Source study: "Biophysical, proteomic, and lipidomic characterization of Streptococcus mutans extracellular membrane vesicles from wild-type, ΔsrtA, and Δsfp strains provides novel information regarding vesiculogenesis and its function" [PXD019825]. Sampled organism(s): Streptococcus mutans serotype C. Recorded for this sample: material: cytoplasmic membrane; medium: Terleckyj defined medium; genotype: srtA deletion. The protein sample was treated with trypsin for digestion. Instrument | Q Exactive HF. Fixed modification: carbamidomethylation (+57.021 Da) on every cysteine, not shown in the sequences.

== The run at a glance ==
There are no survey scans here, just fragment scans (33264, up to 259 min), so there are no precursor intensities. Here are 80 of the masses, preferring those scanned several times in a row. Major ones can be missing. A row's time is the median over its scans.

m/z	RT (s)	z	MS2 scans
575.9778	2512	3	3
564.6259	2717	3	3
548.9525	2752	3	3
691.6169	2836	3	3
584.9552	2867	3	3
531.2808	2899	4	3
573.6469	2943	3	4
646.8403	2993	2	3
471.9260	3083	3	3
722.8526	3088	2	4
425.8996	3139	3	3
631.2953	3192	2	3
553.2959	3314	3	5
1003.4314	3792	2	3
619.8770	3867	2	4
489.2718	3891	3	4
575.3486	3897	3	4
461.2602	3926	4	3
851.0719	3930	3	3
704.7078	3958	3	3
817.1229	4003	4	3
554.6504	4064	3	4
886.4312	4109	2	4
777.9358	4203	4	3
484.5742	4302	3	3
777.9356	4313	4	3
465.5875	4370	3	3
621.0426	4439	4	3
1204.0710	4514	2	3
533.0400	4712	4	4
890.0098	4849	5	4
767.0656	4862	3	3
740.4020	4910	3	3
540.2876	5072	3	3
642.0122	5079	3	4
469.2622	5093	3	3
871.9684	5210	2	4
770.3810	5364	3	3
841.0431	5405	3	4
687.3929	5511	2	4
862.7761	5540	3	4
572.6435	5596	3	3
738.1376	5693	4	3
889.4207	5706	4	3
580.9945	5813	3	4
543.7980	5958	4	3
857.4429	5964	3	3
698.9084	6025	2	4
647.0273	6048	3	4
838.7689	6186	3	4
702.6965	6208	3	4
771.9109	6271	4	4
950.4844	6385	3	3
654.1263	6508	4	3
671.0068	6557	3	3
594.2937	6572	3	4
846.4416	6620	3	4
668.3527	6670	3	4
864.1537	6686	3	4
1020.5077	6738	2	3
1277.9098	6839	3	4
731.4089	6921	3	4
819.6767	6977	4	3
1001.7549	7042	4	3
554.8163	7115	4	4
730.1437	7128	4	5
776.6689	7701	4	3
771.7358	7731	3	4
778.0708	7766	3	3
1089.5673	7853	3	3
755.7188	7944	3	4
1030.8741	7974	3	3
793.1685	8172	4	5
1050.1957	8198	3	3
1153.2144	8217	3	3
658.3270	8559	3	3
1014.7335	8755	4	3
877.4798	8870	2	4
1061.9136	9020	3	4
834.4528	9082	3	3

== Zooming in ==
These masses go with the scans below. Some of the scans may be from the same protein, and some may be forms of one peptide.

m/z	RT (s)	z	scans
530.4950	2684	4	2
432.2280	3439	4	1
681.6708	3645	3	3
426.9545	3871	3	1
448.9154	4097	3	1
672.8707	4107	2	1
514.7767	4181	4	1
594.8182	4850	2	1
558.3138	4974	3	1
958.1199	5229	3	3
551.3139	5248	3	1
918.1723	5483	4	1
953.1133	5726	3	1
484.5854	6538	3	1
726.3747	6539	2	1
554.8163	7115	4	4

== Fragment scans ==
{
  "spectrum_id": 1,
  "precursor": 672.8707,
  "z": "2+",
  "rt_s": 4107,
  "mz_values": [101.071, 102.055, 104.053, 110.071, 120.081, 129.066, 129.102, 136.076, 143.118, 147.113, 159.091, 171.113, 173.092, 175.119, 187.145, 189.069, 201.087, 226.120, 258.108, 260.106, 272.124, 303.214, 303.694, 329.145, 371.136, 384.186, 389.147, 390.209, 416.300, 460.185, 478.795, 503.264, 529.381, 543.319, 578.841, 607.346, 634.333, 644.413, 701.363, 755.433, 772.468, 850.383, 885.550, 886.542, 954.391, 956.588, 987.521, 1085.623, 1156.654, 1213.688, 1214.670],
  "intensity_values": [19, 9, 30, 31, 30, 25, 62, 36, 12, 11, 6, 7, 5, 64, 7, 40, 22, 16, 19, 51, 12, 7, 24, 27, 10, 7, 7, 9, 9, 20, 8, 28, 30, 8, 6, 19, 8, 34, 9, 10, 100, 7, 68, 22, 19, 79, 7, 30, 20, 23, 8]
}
Peptide call: MGAEAIQDLLKR - secure, 99%
Source protein: DNA-directed RNA polymerase subunit beta' (rpoC, Q8DS47)
Identified fragments: y6 772.47; y8 956.59; y7 885.55; y1 175.12; b3 260.11; b2 189.07; y5 644.41; y4 529.38; y9 1085.62; M immonium 104.05; internal GAEA 329.15; internal GA 129.07; y11 1213.69; internal AE 201.09; b5 460.19; y10 1156.65; internal GAE 258.11; y11++ 607.35; Q immonium 101.07; internal AEA 272.12; y6-NH3 755.43; b4-H2O 371.14; y3 416.30; E immonium 102.06; y8++ 478.80; y9++ 543.32; y2 303.21; b4 389.15; y10++ 578.84; internal AE-CO 173.09

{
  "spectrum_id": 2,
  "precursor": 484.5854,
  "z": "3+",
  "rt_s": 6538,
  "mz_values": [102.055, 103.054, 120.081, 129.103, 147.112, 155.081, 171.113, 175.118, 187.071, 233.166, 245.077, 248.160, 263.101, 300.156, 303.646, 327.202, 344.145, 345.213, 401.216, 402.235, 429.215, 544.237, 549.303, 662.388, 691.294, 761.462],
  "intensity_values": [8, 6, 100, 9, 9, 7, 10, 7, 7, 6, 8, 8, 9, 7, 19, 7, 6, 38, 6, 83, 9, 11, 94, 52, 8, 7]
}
Peptide call: EGLFDEVIFGPTK - secure, 99%
Source protein: DNA-directed RNA polymerase subunit beta' (rpoC, Q8DS47)
Identified fragments: F immonium 120.08; y5 549.30; y4 402.24; y6 662.39; y3 345.21; b5-H2O 544.24; internal GL 171.11; y1 147.11; internal FD 263.10; b4-H2O 429.22; y1-H2O 129.10; b6 691.29; y2 248.16; internal DE 245.08; a1 102.06; b2 187.07; b3 300.16; internal GP 155.08; y7 761.46; y3-H2O 327.20; internal DEV 344.15

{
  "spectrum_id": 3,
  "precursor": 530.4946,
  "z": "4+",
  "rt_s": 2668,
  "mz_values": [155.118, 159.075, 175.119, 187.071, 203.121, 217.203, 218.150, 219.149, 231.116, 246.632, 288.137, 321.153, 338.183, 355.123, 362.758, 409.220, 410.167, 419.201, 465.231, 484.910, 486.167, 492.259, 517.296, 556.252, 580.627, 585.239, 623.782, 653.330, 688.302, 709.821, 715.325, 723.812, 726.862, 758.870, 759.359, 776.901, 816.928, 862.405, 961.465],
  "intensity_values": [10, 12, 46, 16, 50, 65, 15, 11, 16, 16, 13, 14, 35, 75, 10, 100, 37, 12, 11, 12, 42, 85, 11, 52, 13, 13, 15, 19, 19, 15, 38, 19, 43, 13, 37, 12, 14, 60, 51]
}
Peptide call: EGEGMVFKDRDEAVM(ox)AYR - probable, 90%
Source protein: DNA-directed RNA polymerase subunit beta' (rpoC, Q8DS47)
Identified fragments: y3 409.22; y4-CH4SO 492.26; b4-H2O 355.12; y4 556.25; internal MV-CO 203.12; y1 175.12; y12-CH4SO++ 726.86; b5-H2O 486.17; y2 338.18; b13-H2O++ 723.81; b12-H2O++ 688.30; b2 187.07; internal MV 231.12; b11-H2O++ 623.78; y2-NH3 321.15; internal GMV 288.14; b6-H2O 585.24; y12++ 758.87; a2 159.08; y7-H2O++ 419.20

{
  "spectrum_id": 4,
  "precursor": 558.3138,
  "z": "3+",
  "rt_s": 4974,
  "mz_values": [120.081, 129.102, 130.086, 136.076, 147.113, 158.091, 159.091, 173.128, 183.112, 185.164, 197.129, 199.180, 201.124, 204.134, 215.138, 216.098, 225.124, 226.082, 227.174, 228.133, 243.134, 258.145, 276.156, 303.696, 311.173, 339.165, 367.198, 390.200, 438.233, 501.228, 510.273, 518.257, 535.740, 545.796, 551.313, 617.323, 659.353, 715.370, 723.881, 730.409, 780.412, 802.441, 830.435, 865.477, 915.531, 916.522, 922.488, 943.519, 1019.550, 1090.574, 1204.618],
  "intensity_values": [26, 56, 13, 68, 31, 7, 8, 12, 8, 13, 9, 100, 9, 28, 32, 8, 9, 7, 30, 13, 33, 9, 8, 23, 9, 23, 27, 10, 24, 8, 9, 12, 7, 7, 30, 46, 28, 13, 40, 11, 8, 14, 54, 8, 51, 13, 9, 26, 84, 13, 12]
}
Peptide call: no reliable match

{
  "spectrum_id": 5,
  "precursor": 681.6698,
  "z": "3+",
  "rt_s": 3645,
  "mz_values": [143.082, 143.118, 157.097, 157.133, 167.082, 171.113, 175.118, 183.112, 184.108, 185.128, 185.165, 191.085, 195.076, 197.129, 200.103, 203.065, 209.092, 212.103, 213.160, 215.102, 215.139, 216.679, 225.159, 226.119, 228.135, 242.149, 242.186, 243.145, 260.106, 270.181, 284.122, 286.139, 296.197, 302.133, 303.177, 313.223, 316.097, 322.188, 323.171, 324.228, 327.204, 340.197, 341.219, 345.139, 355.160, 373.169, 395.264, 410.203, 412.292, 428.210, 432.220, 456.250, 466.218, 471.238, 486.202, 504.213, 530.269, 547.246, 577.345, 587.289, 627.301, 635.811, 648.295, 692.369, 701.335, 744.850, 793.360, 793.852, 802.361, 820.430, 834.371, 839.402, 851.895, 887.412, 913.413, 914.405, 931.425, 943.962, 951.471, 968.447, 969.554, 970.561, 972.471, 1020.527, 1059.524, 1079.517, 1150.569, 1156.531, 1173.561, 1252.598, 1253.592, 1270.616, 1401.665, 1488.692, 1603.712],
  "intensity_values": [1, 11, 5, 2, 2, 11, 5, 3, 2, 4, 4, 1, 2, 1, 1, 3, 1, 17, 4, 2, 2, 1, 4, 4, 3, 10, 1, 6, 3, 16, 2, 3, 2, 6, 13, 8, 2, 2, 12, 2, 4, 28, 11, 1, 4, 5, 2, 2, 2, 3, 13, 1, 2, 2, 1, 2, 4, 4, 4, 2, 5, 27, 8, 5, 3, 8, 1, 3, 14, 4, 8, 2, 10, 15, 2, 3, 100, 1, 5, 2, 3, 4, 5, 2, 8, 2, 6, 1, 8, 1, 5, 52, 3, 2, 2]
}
Peptide call: VGIAVDSMPNKPWTDEQR - secure, 99%
Source protein: DNA-directed RNA polymerase subunit beta' (rpoC, Q8DS47)
Identified fragments: y7 931.43; y10 1270.62; internal PNK 340.20; y10++ 635.81; internal PN 212.10; b3 270.18; y15++ 887.41; y13++ 802.36; y2 303.18; y3 432.22; internal GI-CO 143.12; b4 341.22; internal GI 171.11; internal GIA 242.15; y14++ 851.90; y12++ 744.85; y8 1059.52; y6 834.37; a4 313.22; y5 648.30; y9 1173.56; internal VDS 302.13; internal NK 243.15; b2 157.10; y17++ 972.47; y10-NH3 1253.59; y10-NH3++ 627.30; y1 175.12; internal AVDS 373.17; internal IA 185.13; y4 547.25; y8++ 530.27; y11++ 701.34; internal AVD 286.14; internal DS 203.07; y7-NH3 914.41; y11 1401.67; y13-NH3++ 793.85; internal VDS-H2O 284.12; y12 1488.69; internal PN-CO 184.11; internal VD 215.10; internal MPNK 471.24; internal IA-CO 157.13; y7++ 466.22; y13 1603.71; y7-H2O 913.41; y9++ 587.29; y9-NH3 1156.53; a3 242.19; y16++ 943.96; y13-H2O++ 793.36; y10-H2O 1252.60

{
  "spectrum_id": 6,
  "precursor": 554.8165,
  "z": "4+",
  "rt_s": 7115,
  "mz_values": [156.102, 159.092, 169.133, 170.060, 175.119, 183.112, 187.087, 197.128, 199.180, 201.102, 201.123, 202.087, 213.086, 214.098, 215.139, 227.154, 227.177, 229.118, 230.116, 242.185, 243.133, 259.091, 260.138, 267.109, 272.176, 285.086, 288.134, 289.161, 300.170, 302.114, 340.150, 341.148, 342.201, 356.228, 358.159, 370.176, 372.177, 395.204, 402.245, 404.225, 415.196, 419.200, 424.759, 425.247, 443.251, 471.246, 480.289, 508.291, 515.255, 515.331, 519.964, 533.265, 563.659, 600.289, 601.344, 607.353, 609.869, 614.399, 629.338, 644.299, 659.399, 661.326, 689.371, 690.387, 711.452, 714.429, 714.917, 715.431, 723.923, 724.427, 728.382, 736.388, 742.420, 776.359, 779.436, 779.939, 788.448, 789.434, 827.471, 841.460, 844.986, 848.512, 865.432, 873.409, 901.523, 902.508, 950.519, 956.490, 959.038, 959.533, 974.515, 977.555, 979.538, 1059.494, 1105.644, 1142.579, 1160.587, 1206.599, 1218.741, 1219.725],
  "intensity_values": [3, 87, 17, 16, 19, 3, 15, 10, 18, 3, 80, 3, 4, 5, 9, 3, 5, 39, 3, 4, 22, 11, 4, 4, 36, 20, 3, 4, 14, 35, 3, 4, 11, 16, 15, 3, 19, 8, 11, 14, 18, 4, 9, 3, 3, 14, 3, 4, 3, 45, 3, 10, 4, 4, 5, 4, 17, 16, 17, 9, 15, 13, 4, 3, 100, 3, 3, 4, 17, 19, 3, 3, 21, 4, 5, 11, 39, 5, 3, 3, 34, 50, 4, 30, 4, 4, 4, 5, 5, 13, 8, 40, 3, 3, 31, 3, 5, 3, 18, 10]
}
Peptide call: IWDILEEVIKEHPVLLNR - secure, 99%
Source protein: DNA-directed RNA polymerase subunit beta' (rpoC, Q8DS47)
Identified fragments: y6 711.45; W immonium 159.09; internal DI-CO 201.12; y7 848.51; y4 515.33; y8 977.56; internal DI 229.12; y13++ 788.45; a2 272.18; internal WD 302.11; y14++ 844.99; y9 1105.64; internal LE 243.13; internal LEE 372.18; y1 175.12; y12++ M+1 724.43; internal IL-CO 199.18; b3 415.20; y10 1218.74; y12++ 723.92; internal PV-CO 169.13; y10++ 609.87; y6++ 356.23; y5 614.40; internal EEV 358.16; y11++ 659.40; b2 300.17; internal DILE 471.25; y8-H2O 959.53; internal DIL 342.20; y13-NH3++ 779.94; internal EE 259.09; y3 402.25; internal PV 197.13; y7++ 424.76; internal LE-CO 215.14; internal KEH 395.20; y16++ 959.04; internal IL 227.18; y13-H2O++ 779.44; internal EH 267.11; internal IK 242.19; y2 289.16; y15++ 901.52; y14+++ 563.66; y16-NH3++ 950.52; y12-H2O++ 714.92; internal EEV-H2O 340.15

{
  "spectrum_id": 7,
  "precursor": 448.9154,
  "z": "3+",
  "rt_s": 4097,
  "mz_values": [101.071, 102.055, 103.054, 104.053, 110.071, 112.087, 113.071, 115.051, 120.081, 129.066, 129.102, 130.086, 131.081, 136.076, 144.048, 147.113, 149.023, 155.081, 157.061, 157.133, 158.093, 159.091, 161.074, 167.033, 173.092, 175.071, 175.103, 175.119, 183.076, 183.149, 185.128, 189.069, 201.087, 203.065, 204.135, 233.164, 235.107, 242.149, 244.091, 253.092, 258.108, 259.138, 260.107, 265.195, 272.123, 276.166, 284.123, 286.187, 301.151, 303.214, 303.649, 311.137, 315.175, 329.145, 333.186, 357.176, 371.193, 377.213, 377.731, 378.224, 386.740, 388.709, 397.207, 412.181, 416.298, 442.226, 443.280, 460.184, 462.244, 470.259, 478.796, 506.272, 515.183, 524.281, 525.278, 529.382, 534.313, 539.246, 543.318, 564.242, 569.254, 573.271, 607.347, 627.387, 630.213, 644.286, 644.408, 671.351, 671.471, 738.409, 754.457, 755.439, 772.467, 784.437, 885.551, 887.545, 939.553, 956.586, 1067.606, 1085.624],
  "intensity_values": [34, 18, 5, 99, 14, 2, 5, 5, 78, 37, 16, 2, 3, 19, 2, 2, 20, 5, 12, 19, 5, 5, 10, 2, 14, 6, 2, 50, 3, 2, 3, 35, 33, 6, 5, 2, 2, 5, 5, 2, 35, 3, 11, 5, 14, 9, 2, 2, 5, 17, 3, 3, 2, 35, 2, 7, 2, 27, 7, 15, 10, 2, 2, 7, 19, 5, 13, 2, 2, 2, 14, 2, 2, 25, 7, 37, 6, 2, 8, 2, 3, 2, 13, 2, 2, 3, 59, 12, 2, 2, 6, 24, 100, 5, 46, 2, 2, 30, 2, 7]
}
The same neutral mass as scan 1, in a different charge state and at about the same time. Shared peaks include that scan's y5, y6, y7, y8, y8++, y9, y9++ and y11++.
Peptide call: MGAEAIQDLLKR - secure, 99%
Source protein: DNA-directed RNA polymerase subunit beta' (rpoC, Q8DS47)
Identified fragments: y6 772.47; M immonium 104.05; y5 644.41; y1 175.12; y7 885.55; y4 529.38; internal GA 129.07; internal GAEA 329.15; b2 189.07; internal GAE 258.11; Q immonium 101.07; internal AE 201.09; y8 956.59; y6-NH3 755.44; y3 416.30; internal AI-CO 157.13; E immonium 102.06; y2 303.21; y6-NH3++ 378.22; internal AE-CO 173.09; y8++ 478.80; internal AEA 272.12; y11++ 607.35; y7++ 443.28; b3 260.11; a2 161.07; y6++ 386.74; y9++ 543.32; y6-H2O++ 377.73; y9 1085.62; internal IQD 357.18; y9-H2O++ 534.31; y6-H2O 754.46; internal EAIQ 442.23; y1-NH3 158.09; internal IQ 242.15; internal QD 244.09; y4++ 265.20; internal AI 185.13; internal AE-H2O 183.08; y8-NH3 939.55; b5 460.18; y2-NH3 286.19; y5-NH3 627.39; R-NH3 immonium 112.09; b6 573.27; internal IQDL 470.26
Probable second peptide in the scan: SDDFHDKYLFFTTR, charge 4, m/z 448.71; its peaks: b2 203.07; y2 276.17; y3 377.21; y4 524.28; y5 671.35; y6 784.44

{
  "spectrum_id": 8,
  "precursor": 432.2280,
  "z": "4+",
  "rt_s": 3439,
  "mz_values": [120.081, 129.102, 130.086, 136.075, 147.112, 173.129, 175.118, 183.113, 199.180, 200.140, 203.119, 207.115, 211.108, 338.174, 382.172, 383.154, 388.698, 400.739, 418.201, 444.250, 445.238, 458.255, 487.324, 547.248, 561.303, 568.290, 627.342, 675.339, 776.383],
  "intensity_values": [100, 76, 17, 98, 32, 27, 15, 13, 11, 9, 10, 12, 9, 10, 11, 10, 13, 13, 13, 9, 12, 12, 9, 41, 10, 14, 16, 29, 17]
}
Peptide call: KSDIFGYDLVAGERR - probable, 90%
Source protein: ParB/RepB/Spo0J family partition protein (IGS65_007605, A0AAX1K1B7)
Identified fragments: F immonium 120.08; Y immonium 136.08; b14++ 776.38; y1 175.12; y10++ 568.29; y7++ 400.74; y8++ 458.26; b4 444.25

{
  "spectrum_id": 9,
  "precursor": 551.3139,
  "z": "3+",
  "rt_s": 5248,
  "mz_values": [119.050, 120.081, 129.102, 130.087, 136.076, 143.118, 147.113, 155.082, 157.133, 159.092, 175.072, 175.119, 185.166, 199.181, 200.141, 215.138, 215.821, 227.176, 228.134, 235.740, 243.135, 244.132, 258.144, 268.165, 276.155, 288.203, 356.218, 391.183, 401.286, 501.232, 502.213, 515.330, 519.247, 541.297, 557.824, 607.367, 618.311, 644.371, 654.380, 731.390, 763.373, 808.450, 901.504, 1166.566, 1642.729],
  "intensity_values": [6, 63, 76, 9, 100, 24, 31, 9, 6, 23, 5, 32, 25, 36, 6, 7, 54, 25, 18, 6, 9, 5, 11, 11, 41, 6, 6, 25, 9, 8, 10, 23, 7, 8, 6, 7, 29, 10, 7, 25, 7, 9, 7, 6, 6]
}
Peptide call: LLELNAPGIIVQN(deam)EK - secure, 99%
Source protein: DNA-directed RNA polymerase subunit beta' (rpoC, Q8DS47)
Identified fragments: y1-H2O 129.10; y2 276.16; a2 199.18; y1 147.11; y5 618.31; y3 391.18; y6 731.39; b2 227.18; y2-H2O 258.14; internal PGI 268.17; y4-NH3 502.21; y1-NH3 130.09; b8 808.45; y4-H2O 501.23; y8 901.50; y4 519.25; b6 654.38; b3 356.22

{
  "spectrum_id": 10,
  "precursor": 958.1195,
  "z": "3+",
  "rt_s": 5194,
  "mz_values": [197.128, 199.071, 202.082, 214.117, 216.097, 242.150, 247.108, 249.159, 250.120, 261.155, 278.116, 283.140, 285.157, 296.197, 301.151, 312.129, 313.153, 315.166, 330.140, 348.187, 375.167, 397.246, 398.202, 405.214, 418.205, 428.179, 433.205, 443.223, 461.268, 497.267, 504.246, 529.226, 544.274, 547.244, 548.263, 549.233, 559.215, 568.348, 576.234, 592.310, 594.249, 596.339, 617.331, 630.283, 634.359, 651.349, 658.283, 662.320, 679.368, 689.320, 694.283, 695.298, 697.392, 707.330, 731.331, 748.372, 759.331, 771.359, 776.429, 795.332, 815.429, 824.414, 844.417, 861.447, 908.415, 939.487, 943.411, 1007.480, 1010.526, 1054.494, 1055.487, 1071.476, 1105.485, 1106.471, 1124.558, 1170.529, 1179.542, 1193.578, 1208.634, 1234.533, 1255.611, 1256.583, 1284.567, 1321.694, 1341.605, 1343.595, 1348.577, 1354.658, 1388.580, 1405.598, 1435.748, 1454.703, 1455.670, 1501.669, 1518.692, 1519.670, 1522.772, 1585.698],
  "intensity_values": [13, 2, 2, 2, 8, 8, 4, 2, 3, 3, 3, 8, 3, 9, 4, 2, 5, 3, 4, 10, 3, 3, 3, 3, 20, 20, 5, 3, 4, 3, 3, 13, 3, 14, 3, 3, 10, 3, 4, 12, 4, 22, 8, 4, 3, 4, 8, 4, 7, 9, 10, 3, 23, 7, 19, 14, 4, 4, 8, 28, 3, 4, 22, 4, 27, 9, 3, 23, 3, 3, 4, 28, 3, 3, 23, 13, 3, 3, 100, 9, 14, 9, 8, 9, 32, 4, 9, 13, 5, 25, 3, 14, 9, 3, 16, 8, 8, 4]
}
Peptide call: DGKPVVTPSQDMVLGNYYLTM(ox)EGADR - secure, 99%
Source protein: DNA-directed RNA polymerase subunit beta' (rpoC, Q8DS47)
Identified fragments: y12-CH4SO 1341.61; y9 1071.48; y7 795.33; y8 908.42; y12 1405.60; y9-CH4SO 1007.48; b7 697.39; b11 1124.56; y8-CH4SO 844.42; b6 596.34; internal PSQD 428.18; y4 418.21; y7-CH4SO 731.33; y13 1518.69; b12 1255.61; y5 547.24; b13 1354.66; internal PSQDM 559.22; y6 694.28; b23++ 1256.58; internal PVV 296.20; y10 1234.53; y11 1348.58; internal PSQDMV 658.28; b8-H2O 776.43; b3-H2O 283.14; b7-H2O 679.37; y12-NH3 1388.58; internal PSQ 313.15; b3 301.15; y6-CH4SO 630.28; b5 497.27; b4 398.20; y13-NH3 1501.67; y21-H2O++ 1179.54; a6 568.35; internal PVVT 397.25; internal LGN 285.16
Probable second peptide in the scan: YTQSNIPTAYALMLSNK, charge 2, m/z 957.98; its peaks: y2 261.16; y3 348.19; y4 461.27; y5 592.31; b5 594.25; y9 1010.53; y11 1208.63; b13 1454.70

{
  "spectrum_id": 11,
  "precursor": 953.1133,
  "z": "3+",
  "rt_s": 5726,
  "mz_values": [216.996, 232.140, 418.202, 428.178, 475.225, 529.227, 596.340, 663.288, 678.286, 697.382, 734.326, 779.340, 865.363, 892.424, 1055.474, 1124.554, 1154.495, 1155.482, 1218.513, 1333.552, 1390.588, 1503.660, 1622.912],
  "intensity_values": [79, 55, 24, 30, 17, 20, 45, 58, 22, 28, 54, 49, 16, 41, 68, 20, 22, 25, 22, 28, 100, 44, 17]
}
Compared with scan 10, this peptide measures about 15.02 Da lighter. Recurring here: that scan's b6, b7, b11 and y4. Moved by the same mass: that scan's y11 to 1333.55, y12 to 1390.59, y13 to 1503.66.
Peptide call: DGKPVVTPSQDMVLGN(deam)YYLTMEGADR - probable, 85%; or something unlisted - outside chance, 15%
Source protein: DNA-directed RNA polymerase subunit beta' (rpoC, Q8DS47)
Identified fragments: y12 1390.59; y9 1055.47; y7 779.34; b6 596.34; y13 1503.66; y8 892.42; internal PSQD 428.18; b7 697.38; y11 1333.55; y4 418.20; y6 678.29; y5-H2O 529.23; b11 1124.55

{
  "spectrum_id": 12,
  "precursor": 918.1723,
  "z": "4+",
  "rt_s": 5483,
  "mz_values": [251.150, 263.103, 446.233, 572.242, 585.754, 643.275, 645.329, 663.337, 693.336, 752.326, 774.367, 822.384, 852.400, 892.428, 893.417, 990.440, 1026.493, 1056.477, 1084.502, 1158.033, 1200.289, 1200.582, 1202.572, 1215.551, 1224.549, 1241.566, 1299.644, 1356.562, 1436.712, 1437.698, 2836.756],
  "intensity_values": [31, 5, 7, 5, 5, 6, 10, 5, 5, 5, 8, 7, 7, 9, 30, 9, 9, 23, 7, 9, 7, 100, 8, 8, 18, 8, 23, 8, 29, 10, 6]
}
Peptide call: no confident match

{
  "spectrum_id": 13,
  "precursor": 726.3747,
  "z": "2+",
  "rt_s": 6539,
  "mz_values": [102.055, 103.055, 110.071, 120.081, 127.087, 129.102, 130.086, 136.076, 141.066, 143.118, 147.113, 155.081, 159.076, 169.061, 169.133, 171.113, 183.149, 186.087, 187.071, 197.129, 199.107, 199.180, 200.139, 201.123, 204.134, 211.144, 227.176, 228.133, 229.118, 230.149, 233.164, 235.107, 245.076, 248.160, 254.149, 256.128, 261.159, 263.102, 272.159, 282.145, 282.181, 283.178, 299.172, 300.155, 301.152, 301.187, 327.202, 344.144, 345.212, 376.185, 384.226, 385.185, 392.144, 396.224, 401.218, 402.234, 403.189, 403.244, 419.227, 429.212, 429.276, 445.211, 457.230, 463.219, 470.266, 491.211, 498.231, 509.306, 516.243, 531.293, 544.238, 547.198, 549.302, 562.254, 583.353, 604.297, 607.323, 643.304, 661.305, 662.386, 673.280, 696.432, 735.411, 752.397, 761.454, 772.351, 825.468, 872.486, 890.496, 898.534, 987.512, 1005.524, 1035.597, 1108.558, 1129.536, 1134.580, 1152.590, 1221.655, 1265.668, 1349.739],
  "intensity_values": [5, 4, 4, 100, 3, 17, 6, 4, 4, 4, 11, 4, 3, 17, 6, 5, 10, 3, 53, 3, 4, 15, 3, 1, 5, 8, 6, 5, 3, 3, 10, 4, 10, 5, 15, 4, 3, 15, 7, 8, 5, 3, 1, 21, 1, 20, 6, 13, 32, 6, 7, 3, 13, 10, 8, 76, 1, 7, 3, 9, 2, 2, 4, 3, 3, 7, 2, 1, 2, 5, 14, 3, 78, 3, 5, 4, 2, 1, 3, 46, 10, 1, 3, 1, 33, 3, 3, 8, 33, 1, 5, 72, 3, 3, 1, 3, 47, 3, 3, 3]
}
The same neutral mass as scan 2, in a different charge state and at about the same time. The peaks in common include that scan's b3, y1, y2, y3, y4, y5, y6 and y7.
Peptide call: EGLFDEVIFGPTK - secure, 99%
Source protein: DNA-directed RNA polymerase subunit beta' (rpoC, Q8DS47)
Identified fragments: F immonium 120.08; y5 549.30; y4 402.23; y9 1005.52; b2 187.07; y10 1152.59; y6 662.39; y8 890.50; y7 761.45; y3 345.21; b3 300.16; y1-H2O 129.10; b2-H2O 169.06; internal FD 263.10; b5-H2O 544.24; internal FDE 392.14; internal DEV 344.14; y1 147.11; b6-H2O 673.28; internal LF-CO 233.16; internal DE 245.08; b4-H2O 429.21; b3-H2O 282.15; y8-H2O 872.49; a3 272.16; y4-H2O 384.23; internal FDEV 491.21; internal LFD 376.19; y1-NH3 130.09; y3-H2O 327.20; y5-H2O 531.29; y2 248.16; y9-H2O 987.51; internal GL 171.11; a1 102.06; internal GL-CO 143.12; internal FD-CO 235.11; internal GP 155.08; internal GPT 256.13; internal DEVI 457.23; internal PT 199.11; a2 159.08; internal LF 261.16; y2-H2O 230.15; y11 1265.67; b7-H2O 772.35; internal EV 229.12; y10-H2O 1134.58; internal GP-CO 127.09; b5 562.25; internal EV-CO 201.12

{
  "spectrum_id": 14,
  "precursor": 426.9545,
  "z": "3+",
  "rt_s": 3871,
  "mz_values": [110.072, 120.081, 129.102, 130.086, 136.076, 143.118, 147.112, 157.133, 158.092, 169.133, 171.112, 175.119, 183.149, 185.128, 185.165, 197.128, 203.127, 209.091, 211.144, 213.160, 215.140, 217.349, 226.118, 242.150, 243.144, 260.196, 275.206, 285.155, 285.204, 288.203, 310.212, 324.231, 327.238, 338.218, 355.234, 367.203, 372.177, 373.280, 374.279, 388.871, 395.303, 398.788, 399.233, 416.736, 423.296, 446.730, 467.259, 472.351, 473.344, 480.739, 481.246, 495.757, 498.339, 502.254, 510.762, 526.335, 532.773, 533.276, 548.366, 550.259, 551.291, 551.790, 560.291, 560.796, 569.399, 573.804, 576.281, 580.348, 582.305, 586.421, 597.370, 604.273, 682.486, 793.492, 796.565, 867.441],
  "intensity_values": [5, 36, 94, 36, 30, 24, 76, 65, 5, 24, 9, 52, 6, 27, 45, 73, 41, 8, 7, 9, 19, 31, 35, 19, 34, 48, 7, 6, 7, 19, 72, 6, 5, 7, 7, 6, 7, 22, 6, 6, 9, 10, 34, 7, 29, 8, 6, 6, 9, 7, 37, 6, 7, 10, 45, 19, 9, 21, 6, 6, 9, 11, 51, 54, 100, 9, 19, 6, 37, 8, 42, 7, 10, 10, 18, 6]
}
Peptide call: LAGLNKIPVIIK - secure, 99%
Source protein: ParB/RepB/Spo0J family partition protein (IGS65_007605, A0AAX1K1B7)
Identified fragments: y5 569.40; y1-H2O 129.10; y1 147.11; internal IPV 310.21; a2 157.13; y2 260.20; b6 597.37; y1-NH3 130.09; internal IPVI 423.30; b2 185.13; y3 373.28; b3 242.15; y6 682.49; y5++ 285.20; b4 355.23; internal GLN 285.16; b6-NH3 580.35; y4 472.35; a4 327.24

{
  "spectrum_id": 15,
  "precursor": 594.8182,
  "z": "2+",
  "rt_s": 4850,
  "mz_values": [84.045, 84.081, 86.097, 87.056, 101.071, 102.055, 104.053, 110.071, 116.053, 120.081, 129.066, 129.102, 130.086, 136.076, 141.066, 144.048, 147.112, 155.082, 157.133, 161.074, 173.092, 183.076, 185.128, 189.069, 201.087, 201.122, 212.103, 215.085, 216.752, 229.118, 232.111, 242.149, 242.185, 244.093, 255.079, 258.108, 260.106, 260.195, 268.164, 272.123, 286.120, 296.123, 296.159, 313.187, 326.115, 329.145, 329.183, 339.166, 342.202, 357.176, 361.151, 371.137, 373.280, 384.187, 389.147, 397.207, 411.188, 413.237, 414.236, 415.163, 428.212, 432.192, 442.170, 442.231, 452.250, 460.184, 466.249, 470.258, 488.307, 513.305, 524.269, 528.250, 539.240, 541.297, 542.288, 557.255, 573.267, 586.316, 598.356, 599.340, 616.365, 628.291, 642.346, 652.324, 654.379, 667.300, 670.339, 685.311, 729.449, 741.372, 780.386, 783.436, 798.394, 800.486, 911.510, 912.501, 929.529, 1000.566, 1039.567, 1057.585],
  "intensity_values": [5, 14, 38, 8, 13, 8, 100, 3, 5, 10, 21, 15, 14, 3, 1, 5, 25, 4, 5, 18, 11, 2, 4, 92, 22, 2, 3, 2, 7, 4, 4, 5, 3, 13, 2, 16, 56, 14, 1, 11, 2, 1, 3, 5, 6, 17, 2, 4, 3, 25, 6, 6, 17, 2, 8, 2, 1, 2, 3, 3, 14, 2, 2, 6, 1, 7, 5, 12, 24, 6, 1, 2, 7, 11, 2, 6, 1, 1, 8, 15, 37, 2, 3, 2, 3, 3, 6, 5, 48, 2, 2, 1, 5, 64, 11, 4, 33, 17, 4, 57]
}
Relative to scan 7, this peptide measures about 156.10 Da lighter. Shared peaks include that scan's b2, b3, b5 and b6. Shifted by that mass: that scan's y2 to 147.11 (y1 here), y3 to 260.20 (y2 here), y4 to 373.28 (y3 here), y5 to 488.31 (y4 here), y6 to 616.37 (y5 here).
Peptide call: MGAEAIQDLLK - secure, 99%
Source protein: DNA-directed RNA polymerase subunit beta' (rpoC, Q8DS47)
Identified fragments: M immonium 104.05; b2 189.07; y7 800.49; y10 1057.59; b3 260.11; y6 729.45; L/I immonium 86.10; y5 616.37; y8 929.53; internal IQD 357.18; y1 147.11; y4 488.31; internal AE 201.09; internal GA 129.07; a2 161.07; y9 1000.57; y3 373.28; internal GAEA 329.15; internal GAE 258.11; y5-NH3 599.34; y1-H2O 129.10; K-NH3 immonium 84.08; y1-NH3 130.09; y2 260.20; internal AIQD 428.21; Q immonium 101.07; internal QD 244.09; internal IQDL 470.26; y8-H2O 911.51; internal AEA 272.12; internal AE-CO 173.09; E immonium 102.06; b4 389.15; y5-H2O 598.36; b5 460.18; internal EAIQ 442.23; b4-H2O 371.14; a4 361.15; internal IQ 242.15; E-H2O immonium 84.05; internal AI-CO 157.13; internal AIQ 313.19; a3 232.11; internal DL 229.12; y8-NH3 912.50; internal AI 185.13; y10-H2O 1039.57; y2-H2O 242.19; internal DLL 342.20; internal DL-CO 201.12; b5-H2O 442.17; a5 432.19; internal AE-H2O 183.08; b6 573.27

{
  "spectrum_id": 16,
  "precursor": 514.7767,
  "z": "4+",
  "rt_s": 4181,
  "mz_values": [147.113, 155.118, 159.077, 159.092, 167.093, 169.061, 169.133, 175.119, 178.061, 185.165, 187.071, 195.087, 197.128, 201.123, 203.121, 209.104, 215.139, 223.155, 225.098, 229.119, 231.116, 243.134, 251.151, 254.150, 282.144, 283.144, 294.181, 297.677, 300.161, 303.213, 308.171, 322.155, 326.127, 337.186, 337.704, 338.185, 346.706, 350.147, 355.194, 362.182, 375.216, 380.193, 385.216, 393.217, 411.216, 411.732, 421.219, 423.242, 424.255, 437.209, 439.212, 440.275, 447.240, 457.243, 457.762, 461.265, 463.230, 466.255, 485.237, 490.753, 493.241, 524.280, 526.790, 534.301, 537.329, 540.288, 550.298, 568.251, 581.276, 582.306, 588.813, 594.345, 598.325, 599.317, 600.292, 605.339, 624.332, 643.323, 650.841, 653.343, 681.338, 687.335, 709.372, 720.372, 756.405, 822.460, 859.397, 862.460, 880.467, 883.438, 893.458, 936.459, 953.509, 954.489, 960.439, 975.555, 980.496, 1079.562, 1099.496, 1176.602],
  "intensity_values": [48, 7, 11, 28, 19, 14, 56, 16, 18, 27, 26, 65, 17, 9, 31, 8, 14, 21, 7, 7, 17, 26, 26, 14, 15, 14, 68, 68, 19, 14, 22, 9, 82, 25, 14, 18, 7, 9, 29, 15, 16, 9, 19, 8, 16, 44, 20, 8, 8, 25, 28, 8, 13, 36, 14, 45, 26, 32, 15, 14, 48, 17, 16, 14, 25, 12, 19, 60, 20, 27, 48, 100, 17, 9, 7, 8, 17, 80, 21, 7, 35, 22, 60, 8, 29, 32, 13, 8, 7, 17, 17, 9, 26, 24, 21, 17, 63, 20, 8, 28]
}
Peptide call: MGHIELKAPVSHIWYFK - secure, 99%
Source protein: DNA-directed RNA polymerase subunit beta' (rpoC, Q8DS47)
Identified fragments: b3 326.13; y4 643.32; y2 294.18; y7 980.50; b5 568.25; y1 147.11; y9++ 588.81; y3 457.24; b6 681.34; y5 756.41; b4 439.21; y9 1176.60; W immonium 159.09; b11++ 582.31; internal IWY 463.23; internal GHI 308.17; b12++ 650.84; internal PVSH 421.22; y8 1079.56; internal SHI 338.19; y6 893.46; y10++ 624.33; a4 411.22; internal HIE-H2O 362.18; internal PVSHI 534.30; y7++ 490.75; y6++ 447.24; y8++ 540.29; internal HIE 380.19; b8-H2O 862.46; internal HIWY 600.29; b8 880.47; a6 653.34
Probable second peptide in the scan: EGLMTTIHAYTGDQMVLDGPHRK, charge 5, m/z 514.85; its peaks: b2 187.07; y2 303.21; y3 440.28; y5 594.35; y6 709.37; y7 822.46; b8 883.44

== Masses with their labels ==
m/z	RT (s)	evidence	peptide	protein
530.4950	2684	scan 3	EGEGMVFKDRDEAVM(ox)AYR	rpoC
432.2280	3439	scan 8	KSDIFGYDLVAGERR	ParB/RepB/Spo0J family partition protein (A0AAX1K1B7)
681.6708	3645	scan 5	VGIAVDSMPNKPWTDEQR	rpoC
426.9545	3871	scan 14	LAGLNKIPVIIK	ParB/RepB/Spo0J family partition protein (A0AAX1K1B7)
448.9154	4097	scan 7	MGAEAIQDLLKR	rpoC
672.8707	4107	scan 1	MGAEAIQDLLKR	rpoC
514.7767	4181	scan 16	MGHIELKAPVSHIWYFK	rpoC
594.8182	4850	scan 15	MGAEAIQDLLK	rpoC
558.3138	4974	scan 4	unknown	-
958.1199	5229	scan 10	DGKPVVTPSQDMVLGNYYLTM(ox)EGADR	rpoC
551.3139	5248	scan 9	LLELNAPGIIVQN(deam)EK	rpoC
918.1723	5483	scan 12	unknown	-
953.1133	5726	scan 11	DGKPVVTPSQDMVLGN(deam)YYLTMEGADR	rpoC
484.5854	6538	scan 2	EGLFDEVIFGPTK	rpoC
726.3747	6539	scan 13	EGLFDEVIFGPTK	rpoC
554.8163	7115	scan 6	IWDILEEVIKEHPVLLNR	rpoC

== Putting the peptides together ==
- Scans 1, 2, 3, 5, 6, 7, 9, 10, 11, 13, 15 and 16: 9 peptides of DNA-directed RNA polymerase subunit beta' (rpoC, Q8DS47). These scans cover residues 44-56, 92-108, 171-182, 272-286, 398-415, 485-528 and 538-555 of its 1209 residues.
- Scans 8 and 14: 2 peptides of ParB/RepB/Spo0J family partition protein (IGS65_007605, A0AAX1K1B7). These scans cover residues 50-64 and 70-81 of its 257 residues.